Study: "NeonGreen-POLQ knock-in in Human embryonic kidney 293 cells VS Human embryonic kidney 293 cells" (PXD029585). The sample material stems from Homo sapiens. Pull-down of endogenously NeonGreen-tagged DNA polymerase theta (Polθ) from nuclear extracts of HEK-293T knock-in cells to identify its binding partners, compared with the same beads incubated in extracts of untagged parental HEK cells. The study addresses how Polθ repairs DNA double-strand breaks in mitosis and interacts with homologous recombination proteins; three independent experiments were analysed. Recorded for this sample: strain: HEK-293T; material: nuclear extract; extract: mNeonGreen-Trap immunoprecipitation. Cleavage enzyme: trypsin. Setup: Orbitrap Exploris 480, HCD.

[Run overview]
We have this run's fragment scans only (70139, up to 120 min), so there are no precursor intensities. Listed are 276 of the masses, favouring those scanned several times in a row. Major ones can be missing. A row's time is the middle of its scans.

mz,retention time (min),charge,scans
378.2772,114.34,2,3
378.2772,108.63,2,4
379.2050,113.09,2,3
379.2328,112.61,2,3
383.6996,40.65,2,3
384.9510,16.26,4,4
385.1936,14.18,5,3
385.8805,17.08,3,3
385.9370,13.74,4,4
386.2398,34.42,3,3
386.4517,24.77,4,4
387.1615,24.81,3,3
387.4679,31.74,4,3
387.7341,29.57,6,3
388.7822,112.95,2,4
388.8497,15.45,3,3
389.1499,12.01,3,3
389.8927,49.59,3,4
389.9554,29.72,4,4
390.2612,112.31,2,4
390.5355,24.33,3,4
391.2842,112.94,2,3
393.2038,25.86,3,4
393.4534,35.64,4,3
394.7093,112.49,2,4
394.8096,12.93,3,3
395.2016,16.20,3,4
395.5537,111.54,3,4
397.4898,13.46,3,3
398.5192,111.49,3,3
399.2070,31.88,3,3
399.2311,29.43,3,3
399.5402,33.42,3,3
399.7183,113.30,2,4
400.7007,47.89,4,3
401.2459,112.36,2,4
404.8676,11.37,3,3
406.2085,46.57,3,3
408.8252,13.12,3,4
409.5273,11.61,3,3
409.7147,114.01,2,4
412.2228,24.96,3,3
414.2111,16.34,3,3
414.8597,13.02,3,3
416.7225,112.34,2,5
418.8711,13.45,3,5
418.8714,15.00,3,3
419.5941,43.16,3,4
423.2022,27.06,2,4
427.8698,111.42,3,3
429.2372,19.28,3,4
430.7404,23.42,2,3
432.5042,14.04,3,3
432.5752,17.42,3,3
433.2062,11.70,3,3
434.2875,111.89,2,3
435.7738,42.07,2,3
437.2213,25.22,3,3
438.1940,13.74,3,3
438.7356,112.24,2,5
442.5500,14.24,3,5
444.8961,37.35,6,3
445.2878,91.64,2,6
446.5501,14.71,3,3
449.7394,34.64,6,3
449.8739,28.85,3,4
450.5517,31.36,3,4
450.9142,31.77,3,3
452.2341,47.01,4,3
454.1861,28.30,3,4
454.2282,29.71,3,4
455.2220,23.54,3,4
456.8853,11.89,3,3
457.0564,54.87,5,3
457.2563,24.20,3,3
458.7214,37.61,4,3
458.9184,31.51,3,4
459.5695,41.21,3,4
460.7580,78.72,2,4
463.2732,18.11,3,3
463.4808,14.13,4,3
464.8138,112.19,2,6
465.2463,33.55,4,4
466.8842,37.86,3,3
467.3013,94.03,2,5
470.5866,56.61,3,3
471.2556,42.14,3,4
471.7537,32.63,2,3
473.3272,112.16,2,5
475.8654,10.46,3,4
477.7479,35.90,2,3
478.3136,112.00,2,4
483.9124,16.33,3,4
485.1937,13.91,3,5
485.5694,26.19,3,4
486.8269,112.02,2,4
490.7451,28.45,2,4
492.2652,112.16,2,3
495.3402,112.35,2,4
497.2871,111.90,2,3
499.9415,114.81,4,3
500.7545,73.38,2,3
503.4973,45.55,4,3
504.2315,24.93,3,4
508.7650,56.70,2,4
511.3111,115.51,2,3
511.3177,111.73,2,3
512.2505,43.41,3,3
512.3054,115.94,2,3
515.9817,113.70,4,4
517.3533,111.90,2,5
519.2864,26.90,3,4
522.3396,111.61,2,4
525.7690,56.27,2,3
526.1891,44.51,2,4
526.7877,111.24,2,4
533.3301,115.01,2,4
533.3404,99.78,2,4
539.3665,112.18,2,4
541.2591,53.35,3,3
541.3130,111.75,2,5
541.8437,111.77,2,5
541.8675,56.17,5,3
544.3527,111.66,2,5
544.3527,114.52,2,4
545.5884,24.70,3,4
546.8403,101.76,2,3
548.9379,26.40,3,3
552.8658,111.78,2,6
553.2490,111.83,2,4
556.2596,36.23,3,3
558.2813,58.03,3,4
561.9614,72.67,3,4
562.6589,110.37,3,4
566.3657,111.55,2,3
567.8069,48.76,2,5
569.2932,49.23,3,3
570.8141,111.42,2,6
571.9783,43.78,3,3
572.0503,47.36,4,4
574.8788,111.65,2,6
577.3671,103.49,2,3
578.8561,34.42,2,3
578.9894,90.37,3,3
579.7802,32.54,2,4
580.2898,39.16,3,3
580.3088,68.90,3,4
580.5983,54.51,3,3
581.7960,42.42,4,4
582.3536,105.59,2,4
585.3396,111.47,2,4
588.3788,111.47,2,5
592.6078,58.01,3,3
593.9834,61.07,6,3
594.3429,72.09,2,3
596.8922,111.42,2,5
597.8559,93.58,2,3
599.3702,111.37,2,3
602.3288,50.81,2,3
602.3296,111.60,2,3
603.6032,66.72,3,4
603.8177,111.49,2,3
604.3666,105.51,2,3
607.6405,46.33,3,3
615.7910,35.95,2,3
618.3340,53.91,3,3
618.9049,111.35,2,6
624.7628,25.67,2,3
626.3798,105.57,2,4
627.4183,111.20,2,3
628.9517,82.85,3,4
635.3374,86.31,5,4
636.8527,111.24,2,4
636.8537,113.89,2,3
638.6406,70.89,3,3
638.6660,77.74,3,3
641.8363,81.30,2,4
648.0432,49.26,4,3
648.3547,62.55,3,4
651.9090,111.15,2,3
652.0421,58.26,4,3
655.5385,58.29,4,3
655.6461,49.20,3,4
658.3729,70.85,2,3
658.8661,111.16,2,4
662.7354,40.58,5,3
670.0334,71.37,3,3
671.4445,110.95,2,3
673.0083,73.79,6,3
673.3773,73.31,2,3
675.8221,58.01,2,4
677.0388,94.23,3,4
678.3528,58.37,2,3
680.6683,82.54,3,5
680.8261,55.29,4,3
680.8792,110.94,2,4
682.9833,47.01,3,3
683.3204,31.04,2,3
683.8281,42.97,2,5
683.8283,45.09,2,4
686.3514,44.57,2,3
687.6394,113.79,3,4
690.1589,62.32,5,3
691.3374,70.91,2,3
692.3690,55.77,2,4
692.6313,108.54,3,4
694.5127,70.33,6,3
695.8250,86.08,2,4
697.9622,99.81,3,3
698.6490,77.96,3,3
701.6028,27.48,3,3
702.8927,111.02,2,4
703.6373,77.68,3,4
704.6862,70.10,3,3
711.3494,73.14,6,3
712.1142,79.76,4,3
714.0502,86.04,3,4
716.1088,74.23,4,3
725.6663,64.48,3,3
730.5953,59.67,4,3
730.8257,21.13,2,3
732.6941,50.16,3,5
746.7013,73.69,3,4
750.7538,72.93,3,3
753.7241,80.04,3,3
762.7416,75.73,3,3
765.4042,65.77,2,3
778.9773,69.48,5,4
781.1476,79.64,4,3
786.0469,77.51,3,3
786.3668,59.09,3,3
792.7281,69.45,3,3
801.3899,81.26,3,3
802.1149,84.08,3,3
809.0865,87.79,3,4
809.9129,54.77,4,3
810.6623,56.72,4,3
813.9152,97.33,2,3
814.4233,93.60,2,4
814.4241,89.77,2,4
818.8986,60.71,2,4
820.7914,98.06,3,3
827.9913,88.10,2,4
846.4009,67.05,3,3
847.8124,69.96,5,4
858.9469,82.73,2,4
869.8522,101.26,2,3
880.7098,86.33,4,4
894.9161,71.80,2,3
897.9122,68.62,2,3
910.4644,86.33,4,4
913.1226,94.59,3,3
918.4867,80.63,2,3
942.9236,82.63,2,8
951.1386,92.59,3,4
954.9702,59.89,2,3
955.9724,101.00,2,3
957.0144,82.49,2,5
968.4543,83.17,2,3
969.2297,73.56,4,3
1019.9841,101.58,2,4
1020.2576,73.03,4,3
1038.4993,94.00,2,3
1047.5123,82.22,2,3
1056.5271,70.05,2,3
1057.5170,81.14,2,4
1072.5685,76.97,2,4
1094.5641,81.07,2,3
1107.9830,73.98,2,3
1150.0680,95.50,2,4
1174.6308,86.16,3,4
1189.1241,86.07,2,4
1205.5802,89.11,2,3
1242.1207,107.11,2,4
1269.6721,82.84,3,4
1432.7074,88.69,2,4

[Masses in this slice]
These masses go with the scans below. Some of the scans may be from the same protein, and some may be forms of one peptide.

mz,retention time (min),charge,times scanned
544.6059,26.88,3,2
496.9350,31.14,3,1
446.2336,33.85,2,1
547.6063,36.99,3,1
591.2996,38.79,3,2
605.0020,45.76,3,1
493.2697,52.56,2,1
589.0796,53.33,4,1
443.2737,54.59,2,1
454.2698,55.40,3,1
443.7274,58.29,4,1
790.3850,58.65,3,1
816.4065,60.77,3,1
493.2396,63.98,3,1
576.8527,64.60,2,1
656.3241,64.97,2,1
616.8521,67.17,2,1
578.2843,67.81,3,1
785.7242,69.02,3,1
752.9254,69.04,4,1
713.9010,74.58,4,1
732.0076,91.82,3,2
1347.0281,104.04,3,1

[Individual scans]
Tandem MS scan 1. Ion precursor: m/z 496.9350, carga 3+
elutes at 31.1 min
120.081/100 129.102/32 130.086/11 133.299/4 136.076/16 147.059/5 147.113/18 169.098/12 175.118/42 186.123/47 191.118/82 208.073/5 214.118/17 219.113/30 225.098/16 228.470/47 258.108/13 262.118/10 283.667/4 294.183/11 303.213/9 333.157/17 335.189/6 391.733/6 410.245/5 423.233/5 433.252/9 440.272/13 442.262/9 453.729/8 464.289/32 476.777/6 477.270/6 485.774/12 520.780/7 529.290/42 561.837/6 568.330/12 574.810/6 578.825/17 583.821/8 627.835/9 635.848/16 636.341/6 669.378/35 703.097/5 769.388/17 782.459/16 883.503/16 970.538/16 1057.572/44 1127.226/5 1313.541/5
Assignment: AFNVSSTLTQHKR
Assignment confidence: confident, 99%
Also possible: n/a
Matched peaks:
175.118  y1
303.213  y2
440.272  y3
568.330  y4
669.378  y5
335.189  y5^2
782.459  y6
391.733  y6^2
883.503  y7
442.262  y7^2
970.538  y8
485.774  y8^2
1057.572  y9
529.290  y9^2
578.825  y10^2
635.848  y11^2
219.113  b2
333.157  b3
433.252  y7-18^2
520.780  y9-17^2
191.118  a2
186.123  internal-NV-28
214.118  internal-NV
262.118  internal-FN
120.081  imm. F

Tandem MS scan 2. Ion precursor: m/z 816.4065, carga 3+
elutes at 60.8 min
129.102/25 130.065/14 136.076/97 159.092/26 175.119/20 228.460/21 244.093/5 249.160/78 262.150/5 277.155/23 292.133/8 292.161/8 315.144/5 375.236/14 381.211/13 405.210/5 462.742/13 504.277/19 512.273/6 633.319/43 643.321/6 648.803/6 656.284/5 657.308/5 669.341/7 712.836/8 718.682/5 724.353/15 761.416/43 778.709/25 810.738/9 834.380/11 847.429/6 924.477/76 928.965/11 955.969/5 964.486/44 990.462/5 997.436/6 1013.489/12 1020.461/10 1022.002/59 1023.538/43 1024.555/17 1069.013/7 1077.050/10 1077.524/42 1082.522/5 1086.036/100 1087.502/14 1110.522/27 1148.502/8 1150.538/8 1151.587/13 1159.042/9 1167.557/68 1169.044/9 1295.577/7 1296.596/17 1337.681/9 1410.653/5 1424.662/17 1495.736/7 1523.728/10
Assignment: IYQDAYRAEWQVYKEEISR
Assignment confidence: confident, 99%
Also possible: n/a
Matched peaks:
175.119  y1
262.150  y2
375.236  y3
504.277  y4
633.319  y5
761.416  y6
381.211  y6^2
924.477  y7
462.742  y7^2
1023.538  y8
512.273  y8^2
1151.587  y9
1337.681  y10
669.341  y10^2
847.429  y13^2
928.965  y14^2
964.486  y15^2
1022.002  y16^2
1086.036  y17^2
724.353  y17^3
1167.557  y18^2
778.709  y18^3
277.155  b2
405.210  b3
1110.522  b9
1296.596  b10
648.803  b10^2
1424.662  b11
712.836  b11^2
1523.728  b12
955.969  y15-17^2
1013.489  y16-17^2
1077.524  y17-17^2
1159.042  y18-17^2
249.160  a2
1082.522  a9
1495.736  a12
810.738  parent-17^3
244.093  internal-QD
315.144  internal-WQ
136.076  imm. Y
159.092  imm. W

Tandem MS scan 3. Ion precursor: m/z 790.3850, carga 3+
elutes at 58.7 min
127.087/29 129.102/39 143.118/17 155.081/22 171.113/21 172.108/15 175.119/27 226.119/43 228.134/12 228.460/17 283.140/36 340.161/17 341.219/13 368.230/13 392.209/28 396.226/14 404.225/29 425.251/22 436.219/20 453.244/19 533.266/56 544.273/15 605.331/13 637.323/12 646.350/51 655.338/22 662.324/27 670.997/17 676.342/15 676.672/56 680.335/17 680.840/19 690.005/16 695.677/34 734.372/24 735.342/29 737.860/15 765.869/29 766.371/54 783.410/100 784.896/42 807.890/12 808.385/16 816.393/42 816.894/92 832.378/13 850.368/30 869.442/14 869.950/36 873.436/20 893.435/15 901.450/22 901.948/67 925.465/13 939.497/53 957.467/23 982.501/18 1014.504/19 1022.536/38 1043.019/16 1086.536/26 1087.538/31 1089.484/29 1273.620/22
Assignment: DARKACGDSTLTQITAGLDPVGR plus an aluminium ion in place of three protons (+23.958 Da), site not determined
Assignment confidence: unlikely, 35%
Also possible: something else (likely, 65%)
Matched peaks:
175.119  y1
680.335  y6
808.385  y8
1022.536  y10
816.894  b16^2
901.948  b18^2
662.324  y6-18
807.890  b16-18^2
893.435  b18-17^2

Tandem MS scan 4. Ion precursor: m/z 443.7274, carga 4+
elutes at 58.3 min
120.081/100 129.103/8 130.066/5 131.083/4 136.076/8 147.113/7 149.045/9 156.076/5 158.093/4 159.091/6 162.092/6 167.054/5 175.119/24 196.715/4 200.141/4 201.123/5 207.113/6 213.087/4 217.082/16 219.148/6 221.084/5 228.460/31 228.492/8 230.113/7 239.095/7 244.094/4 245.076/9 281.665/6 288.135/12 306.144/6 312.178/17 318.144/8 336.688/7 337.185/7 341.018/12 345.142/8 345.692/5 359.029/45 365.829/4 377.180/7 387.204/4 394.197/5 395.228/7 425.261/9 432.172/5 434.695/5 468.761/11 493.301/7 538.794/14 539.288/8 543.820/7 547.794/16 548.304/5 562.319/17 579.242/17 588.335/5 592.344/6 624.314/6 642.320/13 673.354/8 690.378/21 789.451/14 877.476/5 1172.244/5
Assignment: FSTQDVGTFVQHIHR
Assignment confidence: confident, 99%
Also possible: n/a
Matched peaks:
175.119  y1
312.178  y2
425.261  y3
562.319  y4
281.665  y4^2
690.378  y5
345.692  y5^2
789.451  y6
395.228  y6^2
468.761  y7^2
547.794  y9^2
579.242  b5
158.093  y1-17
673.354  y5-17
337.185  y5-17^2
538.794  y9-18^2
539.288  y9-17^2
318.144  b3-18
207.113  a2
230.113  internal-TQ
244.094  internal-QD
288.135  internal-GTF-18
306.144  internal-GTF
345.142  internal-TQD
432.172  internal-STQD
120.081  imm. F

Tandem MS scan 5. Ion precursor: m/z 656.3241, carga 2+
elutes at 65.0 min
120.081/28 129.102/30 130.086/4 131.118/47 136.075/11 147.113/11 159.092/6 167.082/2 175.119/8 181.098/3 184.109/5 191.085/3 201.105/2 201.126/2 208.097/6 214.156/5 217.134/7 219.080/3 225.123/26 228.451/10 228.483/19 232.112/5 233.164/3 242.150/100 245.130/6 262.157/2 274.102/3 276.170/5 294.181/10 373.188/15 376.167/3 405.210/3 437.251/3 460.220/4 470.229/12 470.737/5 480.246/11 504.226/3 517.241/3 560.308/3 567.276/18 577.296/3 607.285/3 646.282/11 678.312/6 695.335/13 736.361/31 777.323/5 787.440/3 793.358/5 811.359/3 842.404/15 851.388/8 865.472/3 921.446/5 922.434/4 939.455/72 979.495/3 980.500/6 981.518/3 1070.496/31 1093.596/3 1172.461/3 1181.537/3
Assignment: LQMPFQSGEFK
Assignment confidence: confident, 99%
Also possible: n/a
Matched peaks:
147.113  y1
294.181  y2
480.246  y4
567.276  y5
695.335  y6
842.404  y7
939.455  y8
470.229  y8^2
1070.496  y9
242.150  b2
373.188  b3
129.102  y1-18
130.086  y1-17
276.170  y2-18
405.210  y3-18
678.312  y6-17
921.446  y8-18
922.434  y8-17
1181.537  y10-17
225.123  b2-17
214.156  a2
217.134  internal-PF-28
245.130  internal-PF
274.102  internal-SGE
376.167  internal-MPF
460.220  internal-PFQS
504.226  internal-QMPF
517.241  internal-PFQSG
646.282  internal-PFQSGE
120.081  imm. F

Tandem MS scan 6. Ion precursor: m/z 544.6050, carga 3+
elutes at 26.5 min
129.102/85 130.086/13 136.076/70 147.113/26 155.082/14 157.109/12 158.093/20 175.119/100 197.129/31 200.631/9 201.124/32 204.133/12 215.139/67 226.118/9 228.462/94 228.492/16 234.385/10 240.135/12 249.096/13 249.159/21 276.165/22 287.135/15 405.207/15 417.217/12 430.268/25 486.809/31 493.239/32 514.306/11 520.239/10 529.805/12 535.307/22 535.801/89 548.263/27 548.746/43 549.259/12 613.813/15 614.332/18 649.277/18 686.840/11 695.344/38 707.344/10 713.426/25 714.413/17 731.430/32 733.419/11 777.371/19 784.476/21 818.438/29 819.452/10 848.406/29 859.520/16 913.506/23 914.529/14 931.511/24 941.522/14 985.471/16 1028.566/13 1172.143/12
Assignment: ELYIQHAKEDETR
Assignment confidence: confident, 99%
Also possible: n/a
Matched peaks:
175.119  y1
276.165  y2
405.207  y3
520.239  y4
649.277  y5
777.371  y6
848.406  y7
985.471  y8
493.239  y8^2
613.813  y10^2
695.344  y11^2
157.109  y1-18
158.093  y1-17
548.263  y9-18^2
548.746  y9-17^2
686.840  y11-17^2
215.139  a2
136.076  imm. Y

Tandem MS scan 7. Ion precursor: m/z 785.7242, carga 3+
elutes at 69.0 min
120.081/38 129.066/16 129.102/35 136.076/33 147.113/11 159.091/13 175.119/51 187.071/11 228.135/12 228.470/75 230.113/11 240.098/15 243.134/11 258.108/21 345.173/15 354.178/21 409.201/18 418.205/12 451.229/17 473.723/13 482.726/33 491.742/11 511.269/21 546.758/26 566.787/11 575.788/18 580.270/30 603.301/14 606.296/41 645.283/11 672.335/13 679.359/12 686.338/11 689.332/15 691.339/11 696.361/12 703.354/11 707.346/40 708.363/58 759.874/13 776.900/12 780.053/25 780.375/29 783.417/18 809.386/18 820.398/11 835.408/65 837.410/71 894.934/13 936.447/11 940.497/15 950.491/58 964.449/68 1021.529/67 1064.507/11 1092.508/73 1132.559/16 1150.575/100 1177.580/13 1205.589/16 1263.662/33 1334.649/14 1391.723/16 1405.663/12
Assignment: NRTSFTQEQIEALEKEFER
Assignment confidence: confident, 99%
Also possible: n/a
Matched peaks:
175.119  y1
451.229  y3
580.270  y4
708.363  y5
837.410  y6
950.491  y7
1021.529  y8
511.269  y8^2
1150.575  y9
575.788  y9^2
1263.662  y10
1391.723  y11
696.361  y11^2
606.296  b5
707.346  b6
354.178  b6^2
835.408  b7
418.205  b7^2
964.449  b8
482.726  b8^2
1092.508  b9
546.758  b9^2
1205.589  b10
603.301  b10^2
1334.649  b11
1405.663  b12
759.874  b13^2
691.339  y5-17
1132.559  y9-18
566.787  y9-18^2
689.332  b6-18
345.173  b6-18^2
409.201  b7-18^2
473.723  b8-18^2
936.447  a8
1064.507  a9
780.053  parent-17^3
230.113  internal-TQ
240.098  internal-QE-18
243.134  internal-IE
258.108  internal-QE
120.081  imm. F

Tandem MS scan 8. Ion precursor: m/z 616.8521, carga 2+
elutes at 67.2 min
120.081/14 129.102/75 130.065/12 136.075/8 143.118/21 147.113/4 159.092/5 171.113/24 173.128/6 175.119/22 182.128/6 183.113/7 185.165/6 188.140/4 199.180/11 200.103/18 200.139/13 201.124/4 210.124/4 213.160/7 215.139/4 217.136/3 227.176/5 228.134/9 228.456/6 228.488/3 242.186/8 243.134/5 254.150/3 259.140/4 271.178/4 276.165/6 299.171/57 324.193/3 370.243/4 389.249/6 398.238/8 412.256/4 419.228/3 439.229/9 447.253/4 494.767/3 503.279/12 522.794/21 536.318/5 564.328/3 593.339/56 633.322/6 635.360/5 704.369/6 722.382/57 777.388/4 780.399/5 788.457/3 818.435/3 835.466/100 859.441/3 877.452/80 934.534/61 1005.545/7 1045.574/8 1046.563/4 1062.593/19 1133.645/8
Assignment: VAQVLEGFITR
Assignment confidence: confident, 99%
Also possible: n/a
Matched peaks:
175.119  y1
276.165  y2
389.249  y3
536.318  y4
593.339  y5
722.382  y6
835.466  y7
934.534  y8
1062.593  y9
171.113  b2
299.171  b3
398.238  b4
259.140  y2-17
704.369  y6-18
818.435  y7-17
1045.574  y9-17
522.794  y9-18^2
143.118  a2
271.178  a3
370.243  a4
185.165  internal-VL-28
200.103  internal-AQ
200.139  internal-QV-28
213.160  internal-VL
215.139  internal-IT
228.134  internal-QV
243.134  internal-LE
412.256  internal-AQVL
419.228  internal-GFIT
120.081  imm. F

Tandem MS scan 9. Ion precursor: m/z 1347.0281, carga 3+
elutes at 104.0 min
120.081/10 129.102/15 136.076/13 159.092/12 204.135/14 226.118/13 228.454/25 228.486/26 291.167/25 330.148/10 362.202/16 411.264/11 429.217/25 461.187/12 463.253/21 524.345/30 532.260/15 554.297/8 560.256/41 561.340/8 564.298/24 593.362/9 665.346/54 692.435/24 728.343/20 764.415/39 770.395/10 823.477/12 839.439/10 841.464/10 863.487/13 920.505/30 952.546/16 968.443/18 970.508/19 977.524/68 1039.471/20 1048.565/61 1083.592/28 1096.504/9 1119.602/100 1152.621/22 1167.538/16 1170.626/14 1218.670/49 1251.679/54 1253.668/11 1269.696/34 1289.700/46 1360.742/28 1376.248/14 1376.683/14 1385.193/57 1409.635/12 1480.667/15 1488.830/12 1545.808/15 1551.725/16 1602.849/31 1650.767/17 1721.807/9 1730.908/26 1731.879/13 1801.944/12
Assignment: CPELREPLLAHVRSFTPHQQAHIPN[Deamidated]SIM[Oxidation]TILEASGK as its M+1 isotope
Assignment confidence: possible, 45%
Also possible: CPELREPLLAHVRSFTPHQQ[Deamidated]AHIPNSIM[Oxidation]TILEASGK as its M+1 isotope (unlikely, 5%); CPELREPLLAHVRSFTPHQ[Deamidated]QAHIPNSIM[Oxidation]TILEASGK as its M+1 isotope (unlikely, 5%); something else (possible, 45%)
Matched peaks (first sequence):
204.135  y2
291.167  y3
362.202  y4
728.343  b6
1170.626  b20^2
129.102  y1-18
1730.908  b15-18
1731.879  b15-17
120.081  imm. F

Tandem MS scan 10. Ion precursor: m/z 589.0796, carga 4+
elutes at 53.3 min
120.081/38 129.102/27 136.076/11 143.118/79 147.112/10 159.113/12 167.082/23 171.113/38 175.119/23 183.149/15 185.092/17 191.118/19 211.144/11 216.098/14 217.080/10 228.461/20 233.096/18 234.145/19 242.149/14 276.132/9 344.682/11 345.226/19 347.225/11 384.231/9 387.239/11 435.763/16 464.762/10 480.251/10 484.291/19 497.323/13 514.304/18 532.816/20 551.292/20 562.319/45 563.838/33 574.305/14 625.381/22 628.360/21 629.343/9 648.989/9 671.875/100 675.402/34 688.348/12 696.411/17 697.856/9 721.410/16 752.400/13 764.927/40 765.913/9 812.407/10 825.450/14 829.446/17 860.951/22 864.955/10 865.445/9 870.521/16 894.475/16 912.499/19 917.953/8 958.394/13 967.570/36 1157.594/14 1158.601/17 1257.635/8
Assignment: VRQLQAESVSEVVVNRVDVAR
Assignment confidence: confident, 99%
Also possible: n/a
Matched peaks:
175.119  y1
345.226  y3
464.762  y8^2
514.304  y9^2
563.838  y10^2
628.360  y11^2
671.875  y12^2
721.410  y13^2
764.927  y14^2
829.446  y15^2
864.955  y16^2
384.231  b3
497.323  b4
625.381  b5
696.411  b6
825.450  b7
912.499  b8
120.081  b2-17^2
894.475  b8-18

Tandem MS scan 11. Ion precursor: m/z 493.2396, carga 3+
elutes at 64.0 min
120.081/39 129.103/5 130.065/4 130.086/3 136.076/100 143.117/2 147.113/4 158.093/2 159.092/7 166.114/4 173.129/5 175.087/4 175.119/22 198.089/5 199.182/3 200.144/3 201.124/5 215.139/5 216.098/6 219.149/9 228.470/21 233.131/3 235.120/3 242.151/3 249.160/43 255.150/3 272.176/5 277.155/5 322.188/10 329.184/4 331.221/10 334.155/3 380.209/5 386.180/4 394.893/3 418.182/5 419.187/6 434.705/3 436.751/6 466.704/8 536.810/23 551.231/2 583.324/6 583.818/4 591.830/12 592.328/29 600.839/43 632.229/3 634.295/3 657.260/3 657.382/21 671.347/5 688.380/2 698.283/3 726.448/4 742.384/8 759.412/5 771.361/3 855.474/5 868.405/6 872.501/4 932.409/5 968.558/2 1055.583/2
Assignment: VFWLPHNM[Oxidation]DFR
Assignment confidence: confident, 99%
Also possible: n/a
Matched peaks:
175.119  y1
322.188  y2
698.283  y5
418.182  y6^2
932.409  y7
466.704  y7^2
158.093  y1-17
634.295  y5-64
386.180  y6-64^2
868.405  y7-64
434.705  y7-64^2
219.149  a2
120.081  imm. F
159.092  imm. W

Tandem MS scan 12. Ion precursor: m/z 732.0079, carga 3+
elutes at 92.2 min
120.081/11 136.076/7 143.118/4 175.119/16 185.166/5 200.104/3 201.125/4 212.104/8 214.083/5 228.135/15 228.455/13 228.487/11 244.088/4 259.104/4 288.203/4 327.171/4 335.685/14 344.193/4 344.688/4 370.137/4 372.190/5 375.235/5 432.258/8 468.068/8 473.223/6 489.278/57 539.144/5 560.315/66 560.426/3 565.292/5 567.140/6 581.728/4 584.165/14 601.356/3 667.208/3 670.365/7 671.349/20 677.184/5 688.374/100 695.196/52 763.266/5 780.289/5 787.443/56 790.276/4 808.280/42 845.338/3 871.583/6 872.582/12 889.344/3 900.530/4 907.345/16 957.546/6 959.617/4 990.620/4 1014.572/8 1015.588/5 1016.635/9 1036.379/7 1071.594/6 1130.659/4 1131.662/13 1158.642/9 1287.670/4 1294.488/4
Assignment: unidentified

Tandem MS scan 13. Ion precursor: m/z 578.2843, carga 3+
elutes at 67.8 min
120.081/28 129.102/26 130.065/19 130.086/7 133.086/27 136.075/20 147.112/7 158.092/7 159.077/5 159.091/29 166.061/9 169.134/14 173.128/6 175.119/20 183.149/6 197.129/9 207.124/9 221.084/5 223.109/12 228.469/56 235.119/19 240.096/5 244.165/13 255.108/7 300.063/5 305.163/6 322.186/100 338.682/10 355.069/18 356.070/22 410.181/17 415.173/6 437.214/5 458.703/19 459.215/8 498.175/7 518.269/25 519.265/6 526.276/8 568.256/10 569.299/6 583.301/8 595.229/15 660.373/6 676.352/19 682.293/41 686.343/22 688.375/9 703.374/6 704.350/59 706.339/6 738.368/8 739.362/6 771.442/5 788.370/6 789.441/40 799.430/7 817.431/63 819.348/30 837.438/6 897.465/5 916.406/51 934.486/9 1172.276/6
Assignment: DRVFWLPHNMDFR
Assignment confidence: confident, 99%
Also possible: n/a
Matched peaks:
175.119  y1
322.186  y2
437.214  y3
568.256  y4
682.293  y5
819.348  y6
410.181  y6^2
916.406  y7
458.703  y7^2
518.269  b4
704.350  b5
817.431  b6
526.276  b8^2
583.301  b9^2
706.339  b11^2
158.092  y1-17
305.163  y2-17
255.108  b2-17
686.343  b5-18
799.430  b6-18
897.465  b7-17
676.352  a5
789.441  a6
207.124  internal-PH-28
235.119  internal-PH
498.175  internal-HNMD
595.229  internal-PHNMD
120.081  imm. F
159.091  imm. W

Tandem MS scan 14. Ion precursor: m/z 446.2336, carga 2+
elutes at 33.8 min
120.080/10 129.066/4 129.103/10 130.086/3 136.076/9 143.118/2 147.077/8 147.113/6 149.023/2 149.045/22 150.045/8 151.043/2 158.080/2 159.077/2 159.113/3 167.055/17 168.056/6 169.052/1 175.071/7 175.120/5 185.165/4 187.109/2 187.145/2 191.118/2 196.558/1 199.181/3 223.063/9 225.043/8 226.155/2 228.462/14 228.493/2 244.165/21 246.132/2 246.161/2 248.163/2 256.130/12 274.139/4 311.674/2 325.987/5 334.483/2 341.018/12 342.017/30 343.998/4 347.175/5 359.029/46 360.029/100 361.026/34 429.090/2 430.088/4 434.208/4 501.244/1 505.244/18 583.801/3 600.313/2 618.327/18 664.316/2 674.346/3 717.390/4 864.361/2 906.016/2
Assignment: SSVLASCPK
Assignment confidence: confident, 99%
Also possible: n/a
Matched peaks:
147.113  y1
244.165  y2
347.175  y3
434.208  y4
505.244  y5
618.327  y6
717.390  y7
175.071  b2
274.139  b3
129.103  y1-18
130.086  y1-17
226.155  y2-18
600.313  y6-18
256.130  b3-18
147.077  a2

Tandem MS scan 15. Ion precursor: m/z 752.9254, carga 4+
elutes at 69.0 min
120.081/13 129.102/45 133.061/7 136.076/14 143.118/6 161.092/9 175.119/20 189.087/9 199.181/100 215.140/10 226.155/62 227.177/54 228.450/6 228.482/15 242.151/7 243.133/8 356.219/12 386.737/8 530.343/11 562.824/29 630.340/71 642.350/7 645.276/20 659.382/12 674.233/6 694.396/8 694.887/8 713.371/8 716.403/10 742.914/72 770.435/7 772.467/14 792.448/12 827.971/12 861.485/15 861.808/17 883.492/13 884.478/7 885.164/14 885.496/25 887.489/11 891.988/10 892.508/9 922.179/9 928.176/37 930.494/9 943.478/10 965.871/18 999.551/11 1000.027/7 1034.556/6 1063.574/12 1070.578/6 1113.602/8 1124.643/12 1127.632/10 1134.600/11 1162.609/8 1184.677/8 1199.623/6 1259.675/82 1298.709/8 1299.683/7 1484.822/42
Assignment: ILEASQLKETLQAVPKPGAFDLEQVKR
Assignment confidence: confident, 99%
Also possible: n/a
Matched peaks:
175.119  y1
530.343  y4
659.382  y5
772.467  y6
386.737  y6^2
887.489  y7
1034.556  y8
1162.609  y10
1259.675  y11
630.340  y11^2
694.396  y12^2
1484.822  y13
742.914  y13^2
792.448  y14^2
827.971  y15^2
891.988  y16^2
1063.574  y19^2
1127.632  y20^2
861.485  y23^3
885.164  y24^3
928.176  y25^3
965.871  y26^3
227.177  b2
356.219  b3
642.350  b6
1113.602  b10
883.492  y16-17^2
199.181  a2
215.140  internal-TL
226.155  internal-PK
242.151  internal-QL
243.133  internal-LE
120.081  imm. F
885.496  y24^3 13C

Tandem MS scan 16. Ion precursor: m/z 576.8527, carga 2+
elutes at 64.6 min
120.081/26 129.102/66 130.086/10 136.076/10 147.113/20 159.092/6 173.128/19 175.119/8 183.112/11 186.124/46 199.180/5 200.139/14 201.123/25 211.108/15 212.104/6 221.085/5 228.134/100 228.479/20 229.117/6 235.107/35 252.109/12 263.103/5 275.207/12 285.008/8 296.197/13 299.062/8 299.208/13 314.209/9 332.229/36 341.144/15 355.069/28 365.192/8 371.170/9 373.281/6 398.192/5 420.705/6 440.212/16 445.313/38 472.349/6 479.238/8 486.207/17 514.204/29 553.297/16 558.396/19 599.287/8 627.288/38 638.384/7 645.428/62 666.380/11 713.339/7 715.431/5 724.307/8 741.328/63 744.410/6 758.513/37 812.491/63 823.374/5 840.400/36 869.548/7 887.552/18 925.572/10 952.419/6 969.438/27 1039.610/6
Assignment: INIPNEVLLK
Assignment confidence: confident, 99%
Also possible: n/a
Matched peaks:
147.113  y1
373.281  y3
472.349  y4
715.431  y6
812.491  y7
925.572  y8
1039.610  y9
228.134  b2
129.102  y1-18
130.086  y1-17
211.108  b2-17
200.139  a2
341.144  internal-PNE
440.212  internal-PNEV
553.297  internal-PNEVL
666.380  internal-PNEVLL
Likely also present: DFNHINVELSLLGKK (3+), giving b2 263.103, y2 275.207, y3 332.229, y4 445.313, b4 514.204, y5 558.396, b5 627.288, y6 645.428, b6 741.328, y7 758.513, b7 840.400, y8 887.552, b8 969.438

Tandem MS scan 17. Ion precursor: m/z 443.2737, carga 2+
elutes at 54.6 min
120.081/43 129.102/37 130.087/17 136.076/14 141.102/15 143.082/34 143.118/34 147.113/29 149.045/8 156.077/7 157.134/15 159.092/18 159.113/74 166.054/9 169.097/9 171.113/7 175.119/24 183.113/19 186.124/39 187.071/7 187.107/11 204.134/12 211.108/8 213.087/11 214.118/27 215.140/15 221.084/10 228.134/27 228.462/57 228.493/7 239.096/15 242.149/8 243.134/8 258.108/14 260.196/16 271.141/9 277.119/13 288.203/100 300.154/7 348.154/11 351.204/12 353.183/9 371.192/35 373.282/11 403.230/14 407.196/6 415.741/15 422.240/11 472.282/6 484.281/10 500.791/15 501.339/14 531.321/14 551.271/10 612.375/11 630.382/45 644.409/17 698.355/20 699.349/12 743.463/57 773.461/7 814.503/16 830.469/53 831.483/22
Assignment: AALEQLLK
Assignment confidence: confident, 99%
Also possible: n/a
Matched peaks:
147.113  y1
260.196  y2
373.282  y3
501.339  y4
630.382  y5
743.463  y6
814.503  y7
143.082  b2
129.102  y1-18
130.087  y1-17
612.375  y5-18
Likely also present: INVGIGEIKDIR (3+), giving y1 175.119, b2 228.134, y2 288.203, y3 403.230, y4 531.321, y5 644.409, y7 830.469

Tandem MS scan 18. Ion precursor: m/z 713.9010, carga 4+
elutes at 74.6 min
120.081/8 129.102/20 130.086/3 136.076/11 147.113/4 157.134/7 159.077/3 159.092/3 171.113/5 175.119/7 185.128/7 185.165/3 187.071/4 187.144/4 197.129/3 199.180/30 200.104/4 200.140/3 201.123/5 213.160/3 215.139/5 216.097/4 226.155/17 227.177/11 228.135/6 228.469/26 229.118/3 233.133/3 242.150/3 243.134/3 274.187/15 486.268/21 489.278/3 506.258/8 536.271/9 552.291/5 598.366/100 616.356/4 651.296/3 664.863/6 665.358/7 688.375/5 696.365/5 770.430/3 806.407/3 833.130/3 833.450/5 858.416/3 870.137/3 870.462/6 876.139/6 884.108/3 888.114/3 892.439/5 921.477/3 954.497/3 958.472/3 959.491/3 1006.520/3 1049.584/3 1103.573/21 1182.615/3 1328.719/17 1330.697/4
Compared with scan 15, the neutral mass is about 156.10 Da lighter. Recurring here: that scan's b2. Shifted by that mass, divided by the ion's charge: scan 15's y10 to 1006.520 (y9 here), y11 to 1103.573 (y10 here), y11^2 to 552.291 (y10^2 here), y13 to 1328.719 (y12 here), y13^2 to 664.863 (y12^2 here).
Assignment: ILEASQLKETLQAVPKPGAFDLEQVK
Assignment confidence: probable, 90%
Also possible: n/a
Matched peaks:
147.113  y1
1006.520  y9
1103.573  y10
552.291  y10^2
1328.719  y12
664.863  y12^2
1049.584  y19^2
833.130  y23^3
876.139  y24^3
227.177  b2
129.102  y1-18
130.086  y1-17
199.180  a2
159.077  internal-AS
171.113  internal-AV
187.144  internal-TL-28
197.129  internal-VP
200.104  internal-QA
200.140  internal-QV-28
201.123  internal-DL-28
215.139  internal-TL
216.097  internal-SQ
226.155  internal-PK
228.135  internal-QV
229.118  internal-DL
242.150  internal-QL
243.134  internal-LE
120.081  imm. F
665.358  y12^2 13C

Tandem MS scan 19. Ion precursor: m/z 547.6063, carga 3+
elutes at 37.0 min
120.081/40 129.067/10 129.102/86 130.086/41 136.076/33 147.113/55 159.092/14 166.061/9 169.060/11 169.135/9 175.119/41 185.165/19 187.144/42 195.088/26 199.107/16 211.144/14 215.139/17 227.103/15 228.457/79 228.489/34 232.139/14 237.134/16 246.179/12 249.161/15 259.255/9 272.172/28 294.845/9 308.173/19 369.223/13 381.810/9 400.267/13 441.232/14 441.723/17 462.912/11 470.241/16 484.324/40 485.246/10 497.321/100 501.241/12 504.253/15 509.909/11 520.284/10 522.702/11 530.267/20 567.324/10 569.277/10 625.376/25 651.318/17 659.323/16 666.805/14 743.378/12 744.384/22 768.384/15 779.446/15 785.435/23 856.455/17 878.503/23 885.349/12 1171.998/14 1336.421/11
Assignment: LPECGSGDGSLQPPRK
Assignment confidence: probable, 90%
Also possible: n/a
Matched peaks:
147.113  y1
400.267  y3
497.321  y4
249.161  y4^2
625.376  y5
651.318  y13^2
509.909  y15^3
211.144  b2
129.102  y1-18
130.086  y1-17
885.349  b10-18

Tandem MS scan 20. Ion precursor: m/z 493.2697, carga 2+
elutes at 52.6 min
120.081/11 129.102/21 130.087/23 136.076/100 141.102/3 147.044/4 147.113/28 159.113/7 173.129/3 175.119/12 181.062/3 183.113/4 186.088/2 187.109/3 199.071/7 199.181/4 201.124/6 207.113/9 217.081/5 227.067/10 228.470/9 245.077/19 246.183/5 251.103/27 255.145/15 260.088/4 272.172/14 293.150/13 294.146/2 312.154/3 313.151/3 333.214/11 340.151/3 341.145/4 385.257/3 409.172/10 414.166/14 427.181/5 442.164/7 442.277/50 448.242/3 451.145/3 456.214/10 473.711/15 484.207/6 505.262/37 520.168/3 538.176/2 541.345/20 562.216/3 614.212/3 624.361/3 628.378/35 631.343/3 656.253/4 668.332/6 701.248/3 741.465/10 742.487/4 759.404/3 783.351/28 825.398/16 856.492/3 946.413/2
Assignment: EDLSVGLPR
Assignment confidence: confident, 99%
Also possible: n/a
Matched peaks:
175.119  y1
272.172  y2
385.257  y3
442.277  y4
541.345  y5
628.378  y6
741.465  y7
856.492  y8
245.077  b2
255.145  y2-17
227.067  b2-18
340.151  b3-18
427.181  b4-18
217.081  a2

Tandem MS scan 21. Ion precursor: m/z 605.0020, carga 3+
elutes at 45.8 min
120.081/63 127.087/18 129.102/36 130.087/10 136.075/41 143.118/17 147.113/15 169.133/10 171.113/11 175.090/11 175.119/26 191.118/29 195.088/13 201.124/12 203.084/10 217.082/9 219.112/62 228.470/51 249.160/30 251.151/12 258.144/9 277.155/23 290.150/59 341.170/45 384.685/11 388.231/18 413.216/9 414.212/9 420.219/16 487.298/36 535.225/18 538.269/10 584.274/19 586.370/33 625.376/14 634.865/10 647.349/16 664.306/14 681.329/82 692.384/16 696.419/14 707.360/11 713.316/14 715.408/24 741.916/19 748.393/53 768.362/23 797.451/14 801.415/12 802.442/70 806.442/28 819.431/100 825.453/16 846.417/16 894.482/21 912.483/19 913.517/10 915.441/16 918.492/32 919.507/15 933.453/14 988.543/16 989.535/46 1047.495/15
Against scan 10, the neutral mass is about 540.31 Da lighter. Shared peaks include scan 10's b5, b6, b7, b8 and y1.
Assignment: VRQLQAESVSEVVVNR
Assignment confidence: confident, 99%
Also possible: n/a
Matched peaks:
175.119  y1
388.231  y3
487.298  y4
586.370  y5
715.408  y6
802.442  y7
988.543  y9
249.160  b4^2
625.376  b5
696.419  b6
825.453  b7
912.483  b8
120.081  b2-17^2
894.482  b8-18

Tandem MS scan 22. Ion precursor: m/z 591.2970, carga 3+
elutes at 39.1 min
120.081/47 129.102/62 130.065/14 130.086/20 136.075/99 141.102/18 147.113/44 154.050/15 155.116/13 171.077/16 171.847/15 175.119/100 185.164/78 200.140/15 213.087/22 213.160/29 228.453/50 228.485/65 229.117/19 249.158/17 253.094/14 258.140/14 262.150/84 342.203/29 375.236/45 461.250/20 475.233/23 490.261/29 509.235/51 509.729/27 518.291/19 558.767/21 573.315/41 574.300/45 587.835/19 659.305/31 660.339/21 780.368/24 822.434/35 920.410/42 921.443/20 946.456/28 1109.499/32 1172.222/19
Assignment: IVELAHSGARPC[Trioxidation]DISR
Assignment confidence: likely, 80%
Also possible: something else (unlikely, 20%)
Matched peaks:
175.119  y1
262.150  y2
375.236  y3
490.261  y4
1109.499  y10
659.305  y12^2
780.368  y14^2
213.160  b2
342.203  b3
185.164  a2

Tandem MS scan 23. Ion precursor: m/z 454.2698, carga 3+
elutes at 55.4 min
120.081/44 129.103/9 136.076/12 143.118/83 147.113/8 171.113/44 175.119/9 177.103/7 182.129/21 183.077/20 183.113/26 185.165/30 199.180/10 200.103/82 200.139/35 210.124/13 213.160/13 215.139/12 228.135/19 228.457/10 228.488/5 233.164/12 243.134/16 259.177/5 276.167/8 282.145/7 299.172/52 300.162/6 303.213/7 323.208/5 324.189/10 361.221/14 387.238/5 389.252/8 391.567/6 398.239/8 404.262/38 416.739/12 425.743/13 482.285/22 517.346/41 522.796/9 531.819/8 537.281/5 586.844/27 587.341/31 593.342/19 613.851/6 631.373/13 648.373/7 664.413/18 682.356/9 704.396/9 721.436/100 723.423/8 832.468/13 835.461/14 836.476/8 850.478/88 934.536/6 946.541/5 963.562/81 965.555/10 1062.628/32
Compared with scan 8, the neutral mass is about 128.10 Da heavier. The peaks in common include that scan's b2, b3 and b4. Shifted by that mass: scan 8's y1 to 303.213 (y2 here), y2 to 404.262 (y3 here), y3 to 517.346 (y4 here), y4 to 664.413 (y5 here), y5 to 721.436 (y6 here).
Assignment: VAQVLEGFITRK
Assignment confidence: confident, 99%
Also possible: n/a
Matched peaks:
147.113  y1
303.213  y2
404.262  y3
517.346  y4
259.177  y4^2
664.413  y5
721.436  y6
361.221  y6^2
850.478  y7
425.743  y7^2
963.562  y8
482.285  y8^2
1062.628  y9
531.819  y9^2
171.113  b2
299.172  b3
398.239  b4
129.103  y1-18
387.238  y3-17
832.468  y7-18
416.739  y7-18^2
946.541  y8-17
586.844  y10-18^2
282.145  b3-17
143.118  a2
185.165  internal-VL-28
200.103  internal-AQ
200.139  internal-QV-28
213.160  internal-VL
215.139  internal-IT
228.135  internal-QV
243.134  internal-LE
120.081  imm. F
587.341  y10-18^2 13C

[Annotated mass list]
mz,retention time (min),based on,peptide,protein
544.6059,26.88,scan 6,ELYIQHAKEDETR,TFAM
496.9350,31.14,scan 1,AFNVSSTLTQHKR,ZNF724
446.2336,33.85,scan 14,SSVLASCPK,TFAM
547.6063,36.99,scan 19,LPECGSGDGSLQPPRK,POLRMT
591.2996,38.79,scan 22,IVELAHSGARPC[Trioxidation]DISR (uncertain),"PAX6, if the peptide is right"
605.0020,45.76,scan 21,VRQLQAESVSEVVVNR,POLRMT
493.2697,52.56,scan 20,EDLSVGLPR,FOXF2
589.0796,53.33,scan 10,VRQLQAESVSEVVVNRVDVAR,POLRMT
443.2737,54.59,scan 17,AALEQLLK,SYMPK
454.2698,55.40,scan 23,VAQVLEGFITRK,POLRMT
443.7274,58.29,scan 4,FSTQDVGTFVQHIHR,ZNF518A
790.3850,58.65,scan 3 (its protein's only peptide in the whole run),DARKACGDSTLTQITAGLDPVGR + an aluminium ion in place of three protons (+23.958 Da) (site open) (only a guess),"GNB2, if the peptide is right (rests on one peptide)"
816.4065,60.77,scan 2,IYQDAYRAEWQVYKEEISR,TFAM
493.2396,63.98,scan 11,VFWLPHNM[Oxidation]DFR,POLRMT
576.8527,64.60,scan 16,INIPNEVLLK,ZNF518A
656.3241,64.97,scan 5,LQMPFQSGEFK,POLRMT
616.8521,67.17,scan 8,VAQVLEGFITR,POLRMT
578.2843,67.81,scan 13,DRVFWLPHNMDFR,POLRMT
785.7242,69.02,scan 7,NRTSFTQEQIEALEKEFER,PAX6
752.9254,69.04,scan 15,ILEASQLKETLQAVPKPGAFDLEQVKR,POLRMT
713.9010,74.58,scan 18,ILEASQLKETLQAVPKPGAFDLEQVK,POLRMT
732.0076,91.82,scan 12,unassigned,-
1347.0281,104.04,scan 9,CPELREPLLAHVRSFTPHQQAHIPN[Deamidated]SIM[Oxidation]TILEASGK as its M+1 isotope (only a guess),"SYMPK, if the peptide is right"

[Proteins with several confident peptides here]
- Scans 2, 6 and 14: 3 peptides of Transcription factor A, mitochondrial (TFAM, Q00059). These scans cover residues 43-51, 98-116 and 198-210 of its 246 residues.
- Scans 4 and 16: 2 peptides of Zinc finger protein 518A (ZNF518A, Q6AHZ1). These scans cover residues 55-64 and 214-228 of its 1483 residues.
- Scans 5, 8, 10, 11, 13, 15, 18, 19, 21 and 23: 10 peptides of DNA-directed RNA polymerase, mitochondrial (POLRMT, O00411). These scans cover residues 70-106, 144-154, 791-803, 977-988 and 1198-1224 of its 1230 residues.